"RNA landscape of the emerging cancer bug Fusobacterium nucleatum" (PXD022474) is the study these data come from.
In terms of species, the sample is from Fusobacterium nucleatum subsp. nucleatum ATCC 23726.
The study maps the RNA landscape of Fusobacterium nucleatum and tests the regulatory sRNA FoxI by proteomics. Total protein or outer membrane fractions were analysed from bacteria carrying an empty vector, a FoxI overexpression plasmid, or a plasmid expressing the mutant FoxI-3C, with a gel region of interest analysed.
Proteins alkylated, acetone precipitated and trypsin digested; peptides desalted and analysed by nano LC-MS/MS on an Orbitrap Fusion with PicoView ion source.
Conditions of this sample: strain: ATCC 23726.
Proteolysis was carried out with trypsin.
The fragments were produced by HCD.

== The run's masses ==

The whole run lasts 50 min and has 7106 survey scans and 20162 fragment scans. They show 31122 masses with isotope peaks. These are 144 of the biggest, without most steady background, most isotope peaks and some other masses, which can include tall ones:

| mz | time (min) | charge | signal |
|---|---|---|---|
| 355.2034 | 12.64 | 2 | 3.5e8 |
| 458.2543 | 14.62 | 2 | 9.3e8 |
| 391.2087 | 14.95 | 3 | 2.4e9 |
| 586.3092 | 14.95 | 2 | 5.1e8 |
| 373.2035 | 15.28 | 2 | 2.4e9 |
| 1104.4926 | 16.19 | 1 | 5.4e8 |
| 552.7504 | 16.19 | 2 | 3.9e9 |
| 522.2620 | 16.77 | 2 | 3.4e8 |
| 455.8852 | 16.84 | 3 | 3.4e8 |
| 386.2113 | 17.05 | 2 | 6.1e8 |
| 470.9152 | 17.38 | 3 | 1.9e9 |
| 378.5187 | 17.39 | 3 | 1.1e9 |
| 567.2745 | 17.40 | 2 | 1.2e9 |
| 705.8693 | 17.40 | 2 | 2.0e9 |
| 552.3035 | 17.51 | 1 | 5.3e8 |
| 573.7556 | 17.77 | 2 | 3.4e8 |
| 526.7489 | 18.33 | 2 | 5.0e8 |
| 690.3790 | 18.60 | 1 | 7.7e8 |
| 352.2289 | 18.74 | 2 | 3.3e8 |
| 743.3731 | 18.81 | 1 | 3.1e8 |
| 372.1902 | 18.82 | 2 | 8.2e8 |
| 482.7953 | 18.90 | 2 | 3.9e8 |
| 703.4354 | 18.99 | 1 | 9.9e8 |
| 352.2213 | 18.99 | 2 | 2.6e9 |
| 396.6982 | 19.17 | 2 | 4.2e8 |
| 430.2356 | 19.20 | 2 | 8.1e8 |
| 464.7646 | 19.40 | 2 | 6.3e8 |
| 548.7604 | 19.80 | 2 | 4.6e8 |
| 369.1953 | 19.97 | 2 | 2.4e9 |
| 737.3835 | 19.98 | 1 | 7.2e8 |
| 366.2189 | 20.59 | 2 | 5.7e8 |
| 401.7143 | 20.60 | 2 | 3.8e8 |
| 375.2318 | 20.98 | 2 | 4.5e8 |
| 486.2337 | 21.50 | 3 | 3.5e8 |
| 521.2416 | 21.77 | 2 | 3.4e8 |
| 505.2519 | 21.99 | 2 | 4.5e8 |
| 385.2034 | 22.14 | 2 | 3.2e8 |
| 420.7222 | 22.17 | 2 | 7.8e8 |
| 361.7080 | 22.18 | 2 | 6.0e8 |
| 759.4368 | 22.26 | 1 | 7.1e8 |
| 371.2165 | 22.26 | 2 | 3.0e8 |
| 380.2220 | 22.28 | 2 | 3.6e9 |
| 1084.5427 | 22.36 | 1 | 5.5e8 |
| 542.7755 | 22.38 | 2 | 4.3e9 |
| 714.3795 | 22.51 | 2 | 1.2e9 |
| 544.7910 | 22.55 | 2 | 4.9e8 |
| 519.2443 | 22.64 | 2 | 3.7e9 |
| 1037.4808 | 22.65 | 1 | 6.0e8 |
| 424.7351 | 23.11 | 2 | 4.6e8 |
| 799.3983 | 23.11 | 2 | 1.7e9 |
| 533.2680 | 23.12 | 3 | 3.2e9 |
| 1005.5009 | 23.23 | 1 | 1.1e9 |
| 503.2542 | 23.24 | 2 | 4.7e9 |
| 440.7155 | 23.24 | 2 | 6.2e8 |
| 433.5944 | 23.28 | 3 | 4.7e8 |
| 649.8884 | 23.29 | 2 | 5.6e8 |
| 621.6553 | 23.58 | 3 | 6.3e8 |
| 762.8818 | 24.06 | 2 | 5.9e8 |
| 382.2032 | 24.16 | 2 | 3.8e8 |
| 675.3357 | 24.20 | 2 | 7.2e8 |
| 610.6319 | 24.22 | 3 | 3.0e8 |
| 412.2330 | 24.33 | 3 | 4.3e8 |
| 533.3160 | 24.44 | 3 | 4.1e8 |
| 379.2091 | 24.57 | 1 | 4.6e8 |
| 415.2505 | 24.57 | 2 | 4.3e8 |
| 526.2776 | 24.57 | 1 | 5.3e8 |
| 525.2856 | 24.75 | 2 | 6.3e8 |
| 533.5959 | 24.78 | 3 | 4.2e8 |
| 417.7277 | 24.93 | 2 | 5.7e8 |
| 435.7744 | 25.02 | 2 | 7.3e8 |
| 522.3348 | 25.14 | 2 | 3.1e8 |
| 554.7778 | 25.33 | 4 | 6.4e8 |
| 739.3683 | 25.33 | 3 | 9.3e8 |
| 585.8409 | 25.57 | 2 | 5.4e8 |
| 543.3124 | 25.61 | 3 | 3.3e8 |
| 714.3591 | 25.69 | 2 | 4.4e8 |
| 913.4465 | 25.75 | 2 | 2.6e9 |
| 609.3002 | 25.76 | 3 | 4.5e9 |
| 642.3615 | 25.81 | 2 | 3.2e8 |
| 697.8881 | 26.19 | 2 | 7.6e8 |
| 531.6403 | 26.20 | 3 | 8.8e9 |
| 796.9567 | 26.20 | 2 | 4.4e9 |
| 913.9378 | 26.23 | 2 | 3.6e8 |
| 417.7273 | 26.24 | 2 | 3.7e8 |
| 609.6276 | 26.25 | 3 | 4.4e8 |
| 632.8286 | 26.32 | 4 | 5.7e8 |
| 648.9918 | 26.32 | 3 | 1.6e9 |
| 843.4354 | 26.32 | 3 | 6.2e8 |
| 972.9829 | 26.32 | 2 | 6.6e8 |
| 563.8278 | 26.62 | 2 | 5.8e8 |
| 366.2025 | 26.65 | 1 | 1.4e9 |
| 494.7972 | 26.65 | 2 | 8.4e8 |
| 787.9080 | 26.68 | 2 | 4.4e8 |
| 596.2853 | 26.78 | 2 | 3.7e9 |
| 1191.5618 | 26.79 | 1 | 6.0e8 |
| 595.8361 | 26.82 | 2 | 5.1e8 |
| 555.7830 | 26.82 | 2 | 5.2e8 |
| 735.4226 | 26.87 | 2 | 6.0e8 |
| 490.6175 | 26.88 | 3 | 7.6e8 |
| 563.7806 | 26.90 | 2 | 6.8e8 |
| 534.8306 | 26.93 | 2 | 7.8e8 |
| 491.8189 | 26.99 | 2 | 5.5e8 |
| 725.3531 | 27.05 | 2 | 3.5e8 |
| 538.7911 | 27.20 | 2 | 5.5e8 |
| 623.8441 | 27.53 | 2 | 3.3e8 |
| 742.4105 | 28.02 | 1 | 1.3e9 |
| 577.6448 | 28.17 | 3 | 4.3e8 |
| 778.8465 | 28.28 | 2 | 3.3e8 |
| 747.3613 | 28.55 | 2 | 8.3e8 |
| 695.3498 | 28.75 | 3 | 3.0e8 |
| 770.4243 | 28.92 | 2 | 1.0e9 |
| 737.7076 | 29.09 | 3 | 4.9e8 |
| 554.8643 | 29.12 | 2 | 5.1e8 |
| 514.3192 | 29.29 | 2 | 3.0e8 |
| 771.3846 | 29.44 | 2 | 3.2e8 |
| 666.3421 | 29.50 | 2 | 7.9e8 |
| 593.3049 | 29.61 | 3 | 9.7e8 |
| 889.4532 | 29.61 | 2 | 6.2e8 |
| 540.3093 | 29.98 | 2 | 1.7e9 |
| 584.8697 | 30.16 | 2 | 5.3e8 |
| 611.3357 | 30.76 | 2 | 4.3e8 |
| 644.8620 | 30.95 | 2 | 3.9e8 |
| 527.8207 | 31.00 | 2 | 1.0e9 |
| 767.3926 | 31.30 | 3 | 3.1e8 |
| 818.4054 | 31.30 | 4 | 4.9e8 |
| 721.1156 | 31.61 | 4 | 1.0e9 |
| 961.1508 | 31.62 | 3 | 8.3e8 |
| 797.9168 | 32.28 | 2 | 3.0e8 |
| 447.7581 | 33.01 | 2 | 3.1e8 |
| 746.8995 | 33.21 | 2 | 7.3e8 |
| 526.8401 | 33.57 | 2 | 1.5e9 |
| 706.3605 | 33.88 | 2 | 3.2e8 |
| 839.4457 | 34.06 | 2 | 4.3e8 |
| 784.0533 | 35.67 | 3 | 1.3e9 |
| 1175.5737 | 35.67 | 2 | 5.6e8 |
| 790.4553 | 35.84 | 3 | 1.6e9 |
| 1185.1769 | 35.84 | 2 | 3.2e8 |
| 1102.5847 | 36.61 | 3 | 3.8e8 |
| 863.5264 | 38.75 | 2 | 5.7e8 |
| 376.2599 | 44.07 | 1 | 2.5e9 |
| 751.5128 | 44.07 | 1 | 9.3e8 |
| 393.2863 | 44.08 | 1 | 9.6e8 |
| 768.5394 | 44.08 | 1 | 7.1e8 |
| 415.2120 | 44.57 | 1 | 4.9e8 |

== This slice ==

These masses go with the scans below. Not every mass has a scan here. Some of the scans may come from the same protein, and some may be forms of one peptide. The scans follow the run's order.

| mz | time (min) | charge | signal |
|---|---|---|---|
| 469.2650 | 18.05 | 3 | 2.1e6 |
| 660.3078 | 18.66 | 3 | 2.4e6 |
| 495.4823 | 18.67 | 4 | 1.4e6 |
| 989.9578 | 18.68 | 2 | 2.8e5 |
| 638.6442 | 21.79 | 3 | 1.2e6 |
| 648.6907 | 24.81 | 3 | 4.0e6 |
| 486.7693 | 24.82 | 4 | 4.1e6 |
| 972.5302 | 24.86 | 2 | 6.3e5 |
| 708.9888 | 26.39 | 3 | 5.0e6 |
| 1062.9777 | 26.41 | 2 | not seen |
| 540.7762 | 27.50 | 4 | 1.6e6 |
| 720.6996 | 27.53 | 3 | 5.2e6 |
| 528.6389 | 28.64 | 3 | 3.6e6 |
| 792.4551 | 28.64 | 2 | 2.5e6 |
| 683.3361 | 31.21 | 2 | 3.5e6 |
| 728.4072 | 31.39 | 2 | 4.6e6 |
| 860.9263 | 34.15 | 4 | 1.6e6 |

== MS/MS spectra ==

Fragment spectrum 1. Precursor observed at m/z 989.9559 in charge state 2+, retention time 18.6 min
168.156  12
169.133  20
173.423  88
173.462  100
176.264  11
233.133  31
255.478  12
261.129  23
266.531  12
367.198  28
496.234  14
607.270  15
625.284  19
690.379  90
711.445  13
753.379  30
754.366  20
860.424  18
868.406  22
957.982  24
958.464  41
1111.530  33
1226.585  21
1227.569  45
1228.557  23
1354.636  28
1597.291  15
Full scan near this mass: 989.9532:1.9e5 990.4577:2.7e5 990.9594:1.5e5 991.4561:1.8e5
Peptide call: M[Oxidation]INSYKDSGVDKEEGYK
Reliability: highly likely
Assigned peaks: 233.133 (a2); 261.129 (b2); 367.198 (y3); 607.270 (y5-H2O); 625.284 (y5); 753.379 (y6); 868.406 (y7); 1354.636 (b12)

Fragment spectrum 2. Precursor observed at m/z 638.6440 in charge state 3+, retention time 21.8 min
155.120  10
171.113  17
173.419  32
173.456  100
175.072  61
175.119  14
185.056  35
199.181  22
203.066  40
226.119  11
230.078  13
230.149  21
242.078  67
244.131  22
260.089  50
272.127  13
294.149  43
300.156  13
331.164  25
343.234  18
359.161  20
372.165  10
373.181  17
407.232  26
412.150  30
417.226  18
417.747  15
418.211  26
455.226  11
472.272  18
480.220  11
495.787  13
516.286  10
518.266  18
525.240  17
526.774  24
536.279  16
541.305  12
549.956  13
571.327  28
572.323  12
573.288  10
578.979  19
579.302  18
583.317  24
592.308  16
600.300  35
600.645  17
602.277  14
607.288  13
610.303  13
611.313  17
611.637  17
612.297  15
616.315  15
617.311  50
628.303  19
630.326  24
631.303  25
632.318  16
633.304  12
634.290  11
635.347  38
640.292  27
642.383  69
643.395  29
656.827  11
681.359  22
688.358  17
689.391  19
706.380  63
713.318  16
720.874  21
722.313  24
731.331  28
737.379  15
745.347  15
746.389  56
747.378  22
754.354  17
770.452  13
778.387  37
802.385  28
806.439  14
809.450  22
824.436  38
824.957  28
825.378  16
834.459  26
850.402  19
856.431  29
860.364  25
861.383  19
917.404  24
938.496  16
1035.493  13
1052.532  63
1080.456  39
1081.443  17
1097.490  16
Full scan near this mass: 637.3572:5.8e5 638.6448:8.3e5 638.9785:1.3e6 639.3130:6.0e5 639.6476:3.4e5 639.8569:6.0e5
Peptide call: DSGVDKEEGYKAVELM[Oxidation]K
Reliability: almost certain
Assigned peaks: 175.072 (a2); 185.056 (b2-H2O); 203.066 (b2); 226.119 (int SGV-H2O); 230.149 (y2-CH4SO); 242.078 (b3-H2O); 244.131 (int SGV); 260.089 (b3); 294.149 (y2); 300.156 (int AVE); 331.164 (a4); 343.234 (y3-CH4SO); 359.161 (b4); 407.232 (y3); 417.747 (y7++); 518.266 (y4-H2O); 536.279 (y4); 592.308 (y10++); 600.300 (y16+++); 602.277 (b6); 617.311 (p-CH4SO+++); 635.347 (y5); 640.292 (b12++); 642.383 (y6-CH4SO); 656.827 (y11++); 688.358 (y6-H2O); 706.380 (y6); 713.318 (b7-H2O); 720.874 (y12++); 731.331 (b7); 745.347 (b14-H2O++); 746.389 (y13-CH4SO++); 754.354 (b14++); 778.387 (y13++); 802.385 (b15-NH3++); 824.436 (y15-CH4SO++); 856.431 (y15++); 860.364 (b8); 1080.456 (b10)

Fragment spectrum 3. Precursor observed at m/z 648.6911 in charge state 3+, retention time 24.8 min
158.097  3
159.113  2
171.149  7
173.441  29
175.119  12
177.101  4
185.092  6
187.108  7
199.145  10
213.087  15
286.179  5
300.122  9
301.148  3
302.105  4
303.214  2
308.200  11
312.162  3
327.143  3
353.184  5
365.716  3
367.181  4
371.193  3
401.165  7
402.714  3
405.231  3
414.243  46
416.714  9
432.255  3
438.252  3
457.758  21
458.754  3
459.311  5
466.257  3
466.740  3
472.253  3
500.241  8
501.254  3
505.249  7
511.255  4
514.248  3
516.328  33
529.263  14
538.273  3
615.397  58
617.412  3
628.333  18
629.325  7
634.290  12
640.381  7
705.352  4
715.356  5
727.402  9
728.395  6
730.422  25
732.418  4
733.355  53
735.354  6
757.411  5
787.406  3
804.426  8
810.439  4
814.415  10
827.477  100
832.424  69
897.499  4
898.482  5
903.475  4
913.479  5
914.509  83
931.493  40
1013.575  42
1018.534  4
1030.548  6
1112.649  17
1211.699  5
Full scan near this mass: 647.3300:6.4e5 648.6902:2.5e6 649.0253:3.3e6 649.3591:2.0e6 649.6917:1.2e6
Peptide call: GFKGDEVVVVSPDVGGVKR
Reliability: almost certain
Assigned peaks: 158.097 (b3-H2O++); 159.113 (int VS-CO); 171.149 (int VV-CO); 175.119 (y1); 177.101 (a2); 185.092 (int SP); 187.108 (int VS); 199.145 (int VV); 213.087 (int PD); 286.179 (int VVS); 300.122 (int SPD); 303.214 (y2); 308.200 (y6++); 365.716 (y7++); 367.181 (b7++); 405.231 (y8-H2O++); 414.243 (y8++); 416.714 (b8++); 457.758 (y9++); 459.311 (y4); 466.257 (b9++); 505.249 (b5); 516.328 (y5); 615.397 (y6); 634.290 (b6); 730.422 (y7); 733.355 (b7); 804.426 (a8); 810.439 (y8-NH3); 814.415 (b8-H2O); 827.477 (y8); 832.424 (b8); 913.479 (b9-H2O); 914.509 (y9); 931.493 (b9); 1013.575 (y10); 1030.548 (b10); 1112.649 (y11)

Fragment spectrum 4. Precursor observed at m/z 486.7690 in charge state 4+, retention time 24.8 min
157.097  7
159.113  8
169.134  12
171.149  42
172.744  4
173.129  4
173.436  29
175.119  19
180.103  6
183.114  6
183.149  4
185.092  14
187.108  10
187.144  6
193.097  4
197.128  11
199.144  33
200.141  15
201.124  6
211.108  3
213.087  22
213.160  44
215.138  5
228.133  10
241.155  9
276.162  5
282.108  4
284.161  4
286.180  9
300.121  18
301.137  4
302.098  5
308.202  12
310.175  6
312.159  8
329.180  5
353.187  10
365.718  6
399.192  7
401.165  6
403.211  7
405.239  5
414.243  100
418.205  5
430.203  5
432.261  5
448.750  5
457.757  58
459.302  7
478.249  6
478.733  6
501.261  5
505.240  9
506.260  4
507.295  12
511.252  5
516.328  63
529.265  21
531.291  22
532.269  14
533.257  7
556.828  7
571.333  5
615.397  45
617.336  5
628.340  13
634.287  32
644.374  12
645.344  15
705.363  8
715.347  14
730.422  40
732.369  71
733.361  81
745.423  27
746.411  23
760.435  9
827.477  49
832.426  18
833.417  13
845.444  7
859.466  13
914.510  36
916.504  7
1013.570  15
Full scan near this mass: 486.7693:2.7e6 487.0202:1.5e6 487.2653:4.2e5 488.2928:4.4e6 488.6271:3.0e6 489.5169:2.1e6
The same neutral mass as scan 3, in a different charge state and at about the same time. Recurring here: that scan's y6++, y7, y7++, y8, y8++, y9, y9++ and y10.
Peptide call: GFKGDEVVVVSPDVGGVKR
Reliability: almost certain
Assigned peaks: 157.097 (int VG); 159.113 (int VS-CO); 171.149 (int VV-CO); 175.119 (y1); 185.092 (int SP); 187.108 (int VS); 199.144 (int VV); 213.087 (int PD); 282.108 (int SPD-H2O); 284.161 (int VSP); 286.180 (int VVS); 300.121 (int SPD); 302.098 (int GDE); 308.202 (y6++); 312.159 (int PDV); 365.718 (y7++); 399.192 (int VSPD); 405.239 (y8-H2O++); 414.243 (y8++); 448.750 (y9-H2O++); 457.757 (y9++); 459.302 (y4); 505.240 (b5); 507.295 (y10++); 516.328 (y5); 556.828 (y11++); 615.397 (y6); 634.287 (b6); 705.363 (a7); 715.347 (b7-H2O); 730.422 (y7); 733.361 (b7); 827.477 (y8); 832.426 (b8); 914.510 (y9); 1013.570 (y10)

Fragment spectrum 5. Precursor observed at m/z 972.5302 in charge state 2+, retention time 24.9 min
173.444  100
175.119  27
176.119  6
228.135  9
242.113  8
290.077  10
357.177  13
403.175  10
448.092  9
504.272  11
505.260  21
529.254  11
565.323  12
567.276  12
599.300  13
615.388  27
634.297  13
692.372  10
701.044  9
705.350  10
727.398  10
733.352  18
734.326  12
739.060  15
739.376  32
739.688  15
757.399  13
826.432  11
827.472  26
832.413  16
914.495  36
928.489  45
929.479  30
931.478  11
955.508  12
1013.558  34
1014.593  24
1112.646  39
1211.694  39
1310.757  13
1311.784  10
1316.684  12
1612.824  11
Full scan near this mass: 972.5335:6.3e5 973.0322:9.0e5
The same neutral mass as scan 4, in a different charge state and at about the same time. The peaks in common include that scan's b7, b8, y1, y6, y8, y9 and y10.
Peptide call: GFKGDEVVVVSPDVGGVKR
Reliability: highly likely
Assigned peaks: 175.119 (y1); 599.300 (b12-NH3++); 615.388 (y6); 705.350 (a7); 733.352 (b7); 827.472 (y8); 832.413 (b8); 914.495 (y9); 931.478 (b9); 1013.558 (y10); 1112.646 (y11); 1211.694 (y12); 1310.757 (y13)

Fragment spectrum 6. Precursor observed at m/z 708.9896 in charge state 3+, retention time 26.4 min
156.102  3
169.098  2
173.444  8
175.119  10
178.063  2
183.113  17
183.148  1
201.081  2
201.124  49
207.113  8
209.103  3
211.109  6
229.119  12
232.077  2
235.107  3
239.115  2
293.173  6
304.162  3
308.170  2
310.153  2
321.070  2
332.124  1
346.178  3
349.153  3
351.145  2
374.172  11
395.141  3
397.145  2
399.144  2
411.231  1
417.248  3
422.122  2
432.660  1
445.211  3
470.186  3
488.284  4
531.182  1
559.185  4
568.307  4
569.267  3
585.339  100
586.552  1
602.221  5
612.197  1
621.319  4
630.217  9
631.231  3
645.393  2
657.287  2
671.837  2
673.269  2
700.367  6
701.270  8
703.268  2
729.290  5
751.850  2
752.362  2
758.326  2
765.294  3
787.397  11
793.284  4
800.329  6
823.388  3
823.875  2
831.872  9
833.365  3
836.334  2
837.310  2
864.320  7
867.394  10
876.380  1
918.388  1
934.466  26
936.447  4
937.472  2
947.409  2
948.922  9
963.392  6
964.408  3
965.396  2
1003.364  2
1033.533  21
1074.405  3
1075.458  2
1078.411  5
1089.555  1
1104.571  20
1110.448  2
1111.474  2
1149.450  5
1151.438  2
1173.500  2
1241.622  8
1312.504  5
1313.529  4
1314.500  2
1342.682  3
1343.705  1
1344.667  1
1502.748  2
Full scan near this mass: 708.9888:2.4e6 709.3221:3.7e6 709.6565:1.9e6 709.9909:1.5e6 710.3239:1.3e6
Peptide call: EVYAC[Carbamidomethyl]C[Carbamidomethyl]THAVFSDPAIER
Reliability: almost certain
Assigned peaks: 169.098 (int PA); 175.119 (y1); 201.124 (a2); 207.113 (int YA-CO); 209.103 (int HA); 211.109 (b2-H2O); 229.119 (b2); 232.077 (int AC[Carbamidomethyl]); 235.107 (int YA); 239.115 (int TH); 293.173 (y5++); 304.162 (y2); 308.170 (int HAV); 310.153 (int THA); 321.070 (int C[Carbamidomethyl]C[Carbamidomethyl]); 374.172 (b3-H2O); 395.141 (int YAC[Carbamidomethyl]); 399.144 (int C[Carbamidomethyl]TH); 417.248 (y3); 445.211 (b4-H2O); 470.186 (int C[Carbamidomethyl]THA); 488.284 (y4); 568.307 (y5-NH3); 585.339 (y5); 621.319 (y11++); 671.837 (y12++); 700.367 (y6); 751.850 (y13++); 787.397 (y7); 831.872 (y14++); 867.394 (y15++); 934.466 (y8); 948.922 (y16++); 1033.533 (y9); 1074.405 (b9-H2O); 1104.571 (y10); 1241.622 (y11); 1342.682 (y12)

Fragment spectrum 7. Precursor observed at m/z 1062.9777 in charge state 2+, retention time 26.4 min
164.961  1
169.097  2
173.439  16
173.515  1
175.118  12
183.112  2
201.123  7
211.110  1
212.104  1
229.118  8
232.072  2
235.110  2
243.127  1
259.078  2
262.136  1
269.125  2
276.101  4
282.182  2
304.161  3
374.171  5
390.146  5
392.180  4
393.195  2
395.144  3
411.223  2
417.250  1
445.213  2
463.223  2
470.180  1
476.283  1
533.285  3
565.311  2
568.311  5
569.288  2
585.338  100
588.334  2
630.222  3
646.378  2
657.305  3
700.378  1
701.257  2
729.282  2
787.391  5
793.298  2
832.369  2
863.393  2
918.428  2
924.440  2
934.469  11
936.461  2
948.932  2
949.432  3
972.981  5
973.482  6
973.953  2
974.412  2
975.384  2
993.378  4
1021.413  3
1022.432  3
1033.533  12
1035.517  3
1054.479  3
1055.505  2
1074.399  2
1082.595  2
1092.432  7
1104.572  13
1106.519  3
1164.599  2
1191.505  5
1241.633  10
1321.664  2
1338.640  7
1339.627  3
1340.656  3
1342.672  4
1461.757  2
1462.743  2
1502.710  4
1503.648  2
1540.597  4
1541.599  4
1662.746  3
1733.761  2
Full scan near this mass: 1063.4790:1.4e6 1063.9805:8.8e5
Same neutral mass as scan 6, at another charge and at about the same time. The peaks in common include scan 6's y5, y7, y8, y9, y10, y11, y12 and y16++.
Peptide call: EVYAC[Carbamidomethyl]C[Carbamidomethyl]THAVFSDPAIER
Reliability: almost certain
Assigned peaks: 169.097 (int PA); 175.118 (y1); 201.123 (a2); 211.110 (b2-H2O); 229.118 (b2); 235.110 (int YA); 282.182 (int PAI); 304.161 (y2); 374.171 (b3-H2O); 392.180 (b3); 411.223 (int PAIE); 417.250 (y3); 445.213 (b4-H2O); 463.223 (b4); 470.180 (int C[Carbamidomethyl]THA); 568.311 (y5-NH3); 585.338 (y5); 787.391 (y7); 934.469 (y8); 948.932 (y16++); 949.432 (y16++ isotope); 1033.533 (y9); 1054.479 (p-NH3++); 1074.399 (b9-H2O); 1092.432 (b9); 1104.572 (y10); 1191.505 (b10); 1241.633 (y11); 1342.672 (y12); 1502.710 (y13); 1540.597 (b13); 1541.599 (b13 isotope); 1662.746 (y14); 1733.761 (y15)

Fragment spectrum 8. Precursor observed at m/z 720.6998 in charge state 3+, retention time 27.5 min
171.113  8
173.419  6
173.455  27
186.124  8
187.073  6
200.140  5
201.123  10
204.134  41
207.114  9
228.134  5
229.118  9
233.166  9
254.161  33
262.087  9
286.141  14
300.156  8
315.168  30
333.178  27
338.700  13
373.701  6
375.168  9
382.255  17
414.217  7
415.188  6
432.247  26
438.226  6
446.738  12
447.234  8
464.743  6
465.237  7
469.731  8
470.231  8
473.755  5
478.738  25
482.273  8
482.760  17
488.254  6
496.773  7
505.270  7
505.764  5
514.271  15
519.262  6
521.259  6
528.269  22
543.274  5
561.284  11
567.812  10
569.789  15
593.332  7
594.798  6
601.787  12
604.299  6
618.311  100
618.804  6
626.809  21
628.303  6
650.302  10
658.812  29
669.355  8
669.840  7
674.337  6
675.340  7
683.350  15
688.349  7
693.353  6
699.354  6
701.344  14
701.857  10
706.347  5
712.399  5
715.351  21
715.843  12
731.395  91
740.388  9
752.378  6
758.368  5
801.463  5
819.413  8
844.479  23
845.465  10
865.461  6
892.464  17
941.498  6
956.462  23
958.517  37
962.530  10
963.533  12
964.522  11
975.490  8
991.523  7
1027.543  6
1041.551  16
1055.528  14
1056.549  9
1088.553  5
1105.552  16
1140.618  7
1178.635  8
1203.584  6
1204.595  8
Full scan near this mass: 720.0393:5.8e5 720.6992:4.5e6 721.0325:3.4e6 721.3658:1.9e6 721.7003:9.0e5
Peptide call: RPKPNM[Oxidation]SEVM[Oxidation]NLIGEVEGK
Reliability: almost certain
Assigned peaks: 171.113 (int IG); 186.124 (y2-H2O); 187.073 (int GE); 200.140 (int NL-CO); 201.123 (int EV-CO); 204.134 (y2); 228.134 (int NL); 229.118 (int EV); 254.161 (b2); 262.087 (int NM[Oxidation]); 286.141 (int GEV); 300.156 (int IGE); 315.168 (y3-H2O); 333.178 (y3); 375.168 (int M[Oxidation]NL); 382.255 (b3); 414.217 (b7++); 432.247 (y4); 469.731 (b8-H2O++); 470.231 (b8-H2O++ isotope); 478.738 (b8++); 488.254 (int M[Oxidation]NLI); 519.262 (b9-H2O++); 528.269 (b9++); 543.274 (y5-H2O); 561.284 (y5); 601.787 (b10++); 618.311 (y6); 650.302 (b11-NH3++); 658.812 (b11++); 701.857 (y13-H2O++); 706.347 (b12-H2O++); 715.351 (b12++); 731.395 (y7); 740.388 (b6); 844.479 (y8); 892.464 (b8-CH4SO); 941.498 (y9-NH3); 956.462 (b8); 958.517 (y9); 1027.543 (a9); 1055.528 (b9); 1105.552 (y10)

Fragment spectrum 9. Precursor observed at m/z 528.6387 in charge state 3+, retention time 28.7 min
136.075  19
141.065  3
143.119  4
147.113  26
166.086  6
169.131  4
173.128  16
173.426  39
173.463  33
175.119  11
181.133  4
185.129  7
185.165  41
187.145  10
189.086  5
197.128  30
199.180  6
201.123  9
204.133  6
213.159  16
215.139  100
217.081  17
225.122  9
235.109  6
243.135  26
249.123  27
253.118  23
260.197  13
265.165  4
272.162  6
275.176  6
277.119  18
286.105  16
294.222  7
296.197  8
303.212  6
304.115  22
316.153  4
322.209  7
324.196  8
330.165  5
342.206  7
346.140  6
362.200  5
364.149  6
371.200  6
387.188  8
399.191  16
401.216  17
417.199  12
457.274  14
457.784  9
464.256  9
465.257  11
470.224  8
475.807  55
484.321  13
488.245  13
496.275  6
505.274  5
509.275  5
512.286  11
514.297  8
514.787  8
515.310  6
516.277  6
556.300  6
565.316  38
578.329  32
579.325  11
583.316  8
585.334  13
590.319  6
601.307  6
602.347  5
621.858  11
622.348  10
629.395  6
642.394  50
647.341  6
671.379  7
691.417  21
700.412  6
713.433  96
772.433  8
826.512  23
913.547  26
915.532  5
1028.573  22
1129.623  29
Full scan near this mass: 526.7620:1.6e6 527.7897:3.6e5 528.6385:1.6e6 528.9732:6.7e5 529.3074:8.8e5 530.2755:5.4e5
Peptide call: EIVITDSIALPERK
Reliability: almost certain
Assigned peaks: 147.113 (y1); 215.139 (a2); 225.122 (b2-H2O); 243.135 (b2); 272.162 (int SIA); 286.105 (int TDS-H2O); 303.212 (y2); 304.115 (int TDS); 324.196 (b3-H2O); 330.165 (int ITD); 342.206 (b3); 387.188 (int DSIA); 417.199 (int ITDS); 457.274 (y8++); 512.286 (y4-NH3); 514.787 (y9++); 556.300 (y10-H2O++); 565.316 (y10++); 621.858 (y11++); 642.394 (y5); 671.379 (y12++); 713.433 (y6); 826.512 (y7); 913.547 (y8); 1028.573 (y9); 1129.623 (y10)

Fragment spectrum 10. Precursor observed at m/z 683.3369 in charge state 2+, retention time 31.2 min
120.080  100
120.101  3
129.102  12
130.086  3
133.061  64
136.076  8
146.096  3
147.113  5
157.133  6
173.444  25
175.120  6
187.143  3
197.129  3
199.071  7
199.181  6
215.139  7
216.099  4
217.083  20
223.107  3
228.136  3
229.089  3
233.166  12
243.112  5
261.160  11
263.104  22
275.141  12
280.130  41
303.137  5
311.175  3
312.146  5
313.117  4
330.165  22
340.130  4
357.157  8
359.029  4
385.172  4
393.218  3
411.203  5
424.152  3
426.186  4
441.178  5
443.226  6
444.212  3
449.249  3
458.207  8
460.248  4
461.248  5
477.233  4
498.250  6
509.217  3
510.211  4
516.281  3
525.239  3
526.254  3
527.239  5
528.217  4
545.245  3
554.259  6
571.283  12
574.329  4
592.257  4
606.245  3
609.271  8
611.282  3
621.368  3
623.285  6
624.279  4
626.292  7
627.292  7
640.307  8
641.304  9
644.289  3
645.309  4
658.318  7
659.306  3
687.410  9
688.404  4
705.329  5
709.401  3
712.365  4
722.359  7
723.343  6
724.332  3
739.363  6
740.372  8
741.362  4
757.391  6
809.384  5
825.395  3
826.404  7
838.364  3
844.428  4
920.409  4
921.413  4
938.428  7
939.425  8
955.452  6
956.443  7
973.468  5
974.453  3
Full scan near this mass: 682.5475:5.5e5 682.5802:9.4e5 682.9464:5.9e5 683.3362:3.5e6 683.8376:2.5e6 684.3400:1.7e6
Peptide call: ITNNQSVSELFN
Reliability: almost certain
Assigned peaks: 120.080 (imm F); 133.061 (y1); 187.143 (a2); 197.129 (b2-H2O); 199.071 (int SE-H2O); 215.139 (b2); 216.099 (int TN); 217.083 (int SE); 233.166 (int LF-CO); 243.112 (int NQ); 261.160 (int LF); 263.104 (y2-NH3); 280.130 (y2); 311.175 (b3-H2O); 330.165 (int SEL); 393.218 (y3); 443.226 (b4); 477.233 (int SELF); 554.259 (b5-NH3); 571.283 (b5); 592.257 (y5-NH3); 640.307 (b6-H2O); 658.318 (b6); 739.363 (b7-H2O); 740.372 (b7-NH3); 757.391 (b7); 826.404 (b8-H2O); 844.428 (b8); 955.452 (b9-H2O); 956.443 (b9-NH3); 973.468 (b9)

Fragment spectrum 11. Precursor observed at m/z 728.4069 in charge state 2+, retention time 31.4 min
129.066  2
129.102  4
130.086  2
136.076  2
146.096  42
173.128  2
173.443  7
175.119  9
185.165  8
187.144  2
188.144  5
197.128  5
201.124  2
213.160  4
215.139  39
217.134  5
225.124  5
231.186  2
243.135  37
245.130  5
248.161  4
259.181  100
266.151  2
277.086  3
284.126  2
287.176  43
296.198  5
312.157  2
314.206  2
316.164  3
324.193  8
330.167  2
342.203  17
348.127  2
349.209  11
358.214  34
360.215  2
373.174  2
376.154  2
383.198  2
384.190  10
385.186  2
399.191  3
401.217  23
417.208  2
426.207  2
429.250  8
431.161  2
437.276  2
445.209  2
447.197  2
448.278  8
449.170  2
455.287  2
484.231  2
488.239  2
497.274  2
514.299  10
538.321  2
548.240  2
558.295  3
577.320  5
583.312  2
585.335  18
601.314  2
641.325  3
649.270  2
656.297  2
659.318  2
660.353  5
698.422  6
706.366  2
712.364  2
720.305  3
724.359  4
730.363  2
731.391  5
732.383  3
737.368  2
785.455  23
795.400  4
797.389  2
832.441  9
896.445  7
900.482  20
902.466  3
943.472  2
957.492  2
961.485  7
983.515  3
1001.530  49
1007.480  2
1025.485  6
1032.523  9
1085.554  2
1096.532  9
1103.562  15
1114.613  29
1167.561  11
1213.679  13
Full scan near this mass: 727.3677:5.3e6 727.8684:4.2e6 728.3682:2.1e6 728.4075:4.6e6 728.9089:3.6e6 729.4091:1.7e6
Compared with scan 9, this peptide measures about 128.10 Da lighter. The peaks in common include scan 9's b2 and b3. Shifted by that mass: scan 9's y2 to 175.119 (y1 here), y5 to 514.299 (y4 here), y6 to 585.335 (y5 here), y7 to 698.422 (y6 here), y8 to 785.455 (y7 here).
Peptide call: EIVITDSIALPER
Reliability: almost certain
Assigned peaks: 173.128 (int SI-CO); 175.119 (y1); 185.165 (int IV-CO); 201.124 (int SI); 213.160 (int IV); 215.139 (a2); 225.124 (b2-H2O); 243.135 (b2); 312.157 (int ITD-H2O); 314.206 (a3); 324.193 (b3-H2O); 330.167 (int ITD); 342.203 (b3); 384.190 (y3-NH3); 401.217 (y3); 437.276 (b4-H2O); 455.287 (b4); 497.274 (y4-NH3); 514.299 (y4); 538.321 (b5-H2O); 585.335 (y5); 698.422 (y6); 785.455 (y7); 900.482 (y8); 983.515 (y9-H2O); 1001.530 (y9); 1114.613 (y10); 1213.679 (y11)

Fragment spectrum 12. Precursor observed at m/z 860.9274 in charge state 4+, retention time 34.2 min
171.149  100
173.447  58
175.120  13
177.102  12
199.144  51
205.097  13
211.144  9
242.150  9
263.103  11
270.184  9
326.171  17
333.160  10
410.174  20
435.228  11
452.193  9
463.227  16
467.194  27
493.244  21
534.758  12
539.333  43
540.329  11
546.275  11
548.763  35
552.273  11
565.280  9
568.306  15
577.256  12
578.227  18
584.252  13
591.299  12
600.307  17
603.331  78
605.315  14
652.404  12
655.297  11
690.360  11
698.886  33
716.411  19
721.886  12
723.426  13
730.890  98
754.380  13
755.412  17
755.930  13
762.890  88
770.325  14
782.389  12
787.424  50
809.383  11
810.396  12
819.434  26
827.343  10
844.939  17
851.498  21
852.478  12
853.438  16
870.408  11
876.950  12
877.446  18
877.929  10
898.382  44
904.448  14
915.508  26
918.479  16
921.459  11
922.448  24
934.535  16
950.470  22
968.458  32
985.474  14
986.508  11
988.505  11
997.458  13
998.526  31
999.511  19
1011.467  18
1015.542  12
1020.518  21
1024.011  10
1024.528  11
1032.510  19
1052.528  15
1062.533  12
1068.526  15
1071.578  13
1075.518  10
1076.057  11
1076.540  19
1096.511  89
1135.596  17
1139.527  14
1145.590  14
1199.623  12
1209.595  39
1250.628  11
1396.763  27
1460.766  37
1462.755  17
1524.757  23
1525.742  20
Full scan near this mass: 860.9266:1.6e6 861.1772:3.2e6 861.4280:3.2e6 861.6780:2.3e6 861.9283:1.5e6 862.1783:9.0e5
Peptide call: VVAM[Oxidation]DLHADQIQGFFDIPLDHM[Dioxidation]QALPLMAR
Reliability: about even
Close rivals: VVAM[Oxidation]DLHADQIQGFFDIPLDHMQALPLM[Dioxidation]AR [about even]
The peaks do not settle the modification site.
Assigned peaks, taking the likeliest candidate: 171.149 (a2); 175.120 (y1); 199.144 (b2); 270.184 (b3); 326.171 (int DIP); 333.160 (int QGF); 410.174 (int FFD); 452.193 (int HADQ); 467.194 (int GFFD); 548.763 (b10++); 600.307 (y10++); 754.380 (y13-NH3++); 762.890 (y13++); 782.389 (b7); 819.434 (y14++); 853.438 (b8); 876.950 (y15++); 877.446 (y15++ isotope); 950.470 (y16++); 968.458 (b9); 1024.011 (y17++); 1032.510 (b10-CH4SO); 1052.528 (y18++); 1062.533 (y9); 1096.511 (b10); 1199.623 (y10); 1209.595 (b11); 1524.757 (y13)

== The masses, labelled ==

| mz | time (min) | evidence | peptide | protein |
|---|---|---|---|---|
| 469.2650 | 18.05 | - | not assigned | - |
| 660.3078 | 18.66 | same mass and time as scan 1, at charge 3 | M[Oxidation]INSYKDSGVDKEEGYK | purM |
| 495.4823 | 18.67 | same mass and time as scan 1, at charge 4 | M[Oxidation]INSYKDSGVDKEEGYK | purM |
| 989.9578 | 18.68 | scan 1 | M[Oxidation]INSYKDSGVDKEEGYK | purM |
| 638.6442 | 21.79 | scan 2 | DSGVDKEEGYKAVELM[Oxidation]K | purM |
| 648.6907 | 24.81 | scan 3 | GFKGDEVVVVSPDVGGVKR | prs |
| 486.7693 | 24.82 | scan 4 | GFKGDEVVVVSPDVGGVKR | prs |
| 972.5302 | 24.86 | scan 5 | GFKGDEVVVVSPDVGGVKR | prs |
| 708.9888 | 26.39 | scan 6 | EVYAC[Carbamidomethyl]C[Carbamidomethyl]THAVFSDPAIER | prs |
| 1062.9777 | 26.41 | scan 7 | EVYAC[Carbamidomethyl]C[Carbamidomethyl]THAVFSDPAIER | prs |
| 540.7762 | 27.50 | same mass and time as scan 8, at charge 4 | RPKPNM[Oxidation]SEVM[Oxidation]NLIGEVEGK | prs |
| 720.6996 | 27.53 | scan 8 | RPKPNM[Oxidation]SEVM[Oxidation]NLIGEVEGK | prs |
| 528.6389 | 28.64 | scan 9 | EIVITDSIALPERK | prs |
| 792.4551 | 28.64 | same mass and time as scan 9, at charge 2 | EIVITDSIALPERK | prs |
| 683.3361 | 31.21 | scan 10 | ITNNQSVSELFN | prs |
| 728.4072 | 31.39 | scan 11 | EIVITDSIALPER | prs |
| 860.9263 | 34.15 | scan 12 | VVAM[Oxidation]DLHADQIQGFFDIPLDHM[Dioxidation]QALPLMAR (site uncertain) | prs |

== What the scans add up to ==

- Scans 1 and 2: 2 peptides of Phosphoribosylformylglycinamidine cyclo-ligase (purM, D5RA28). These scans cover residues 1-23 of its 339 residues.
- Scans 3, 4, 5, 6, 7, 8, 9, 10, 11 and 12: 7 peptides of Ribose-phosphate pyrophosphokinase (prs, Q8RHM2). These scans cover residues 127-156, 162-180, 199-217, 246-263, 271-284 and 305-316 of its 316 residues.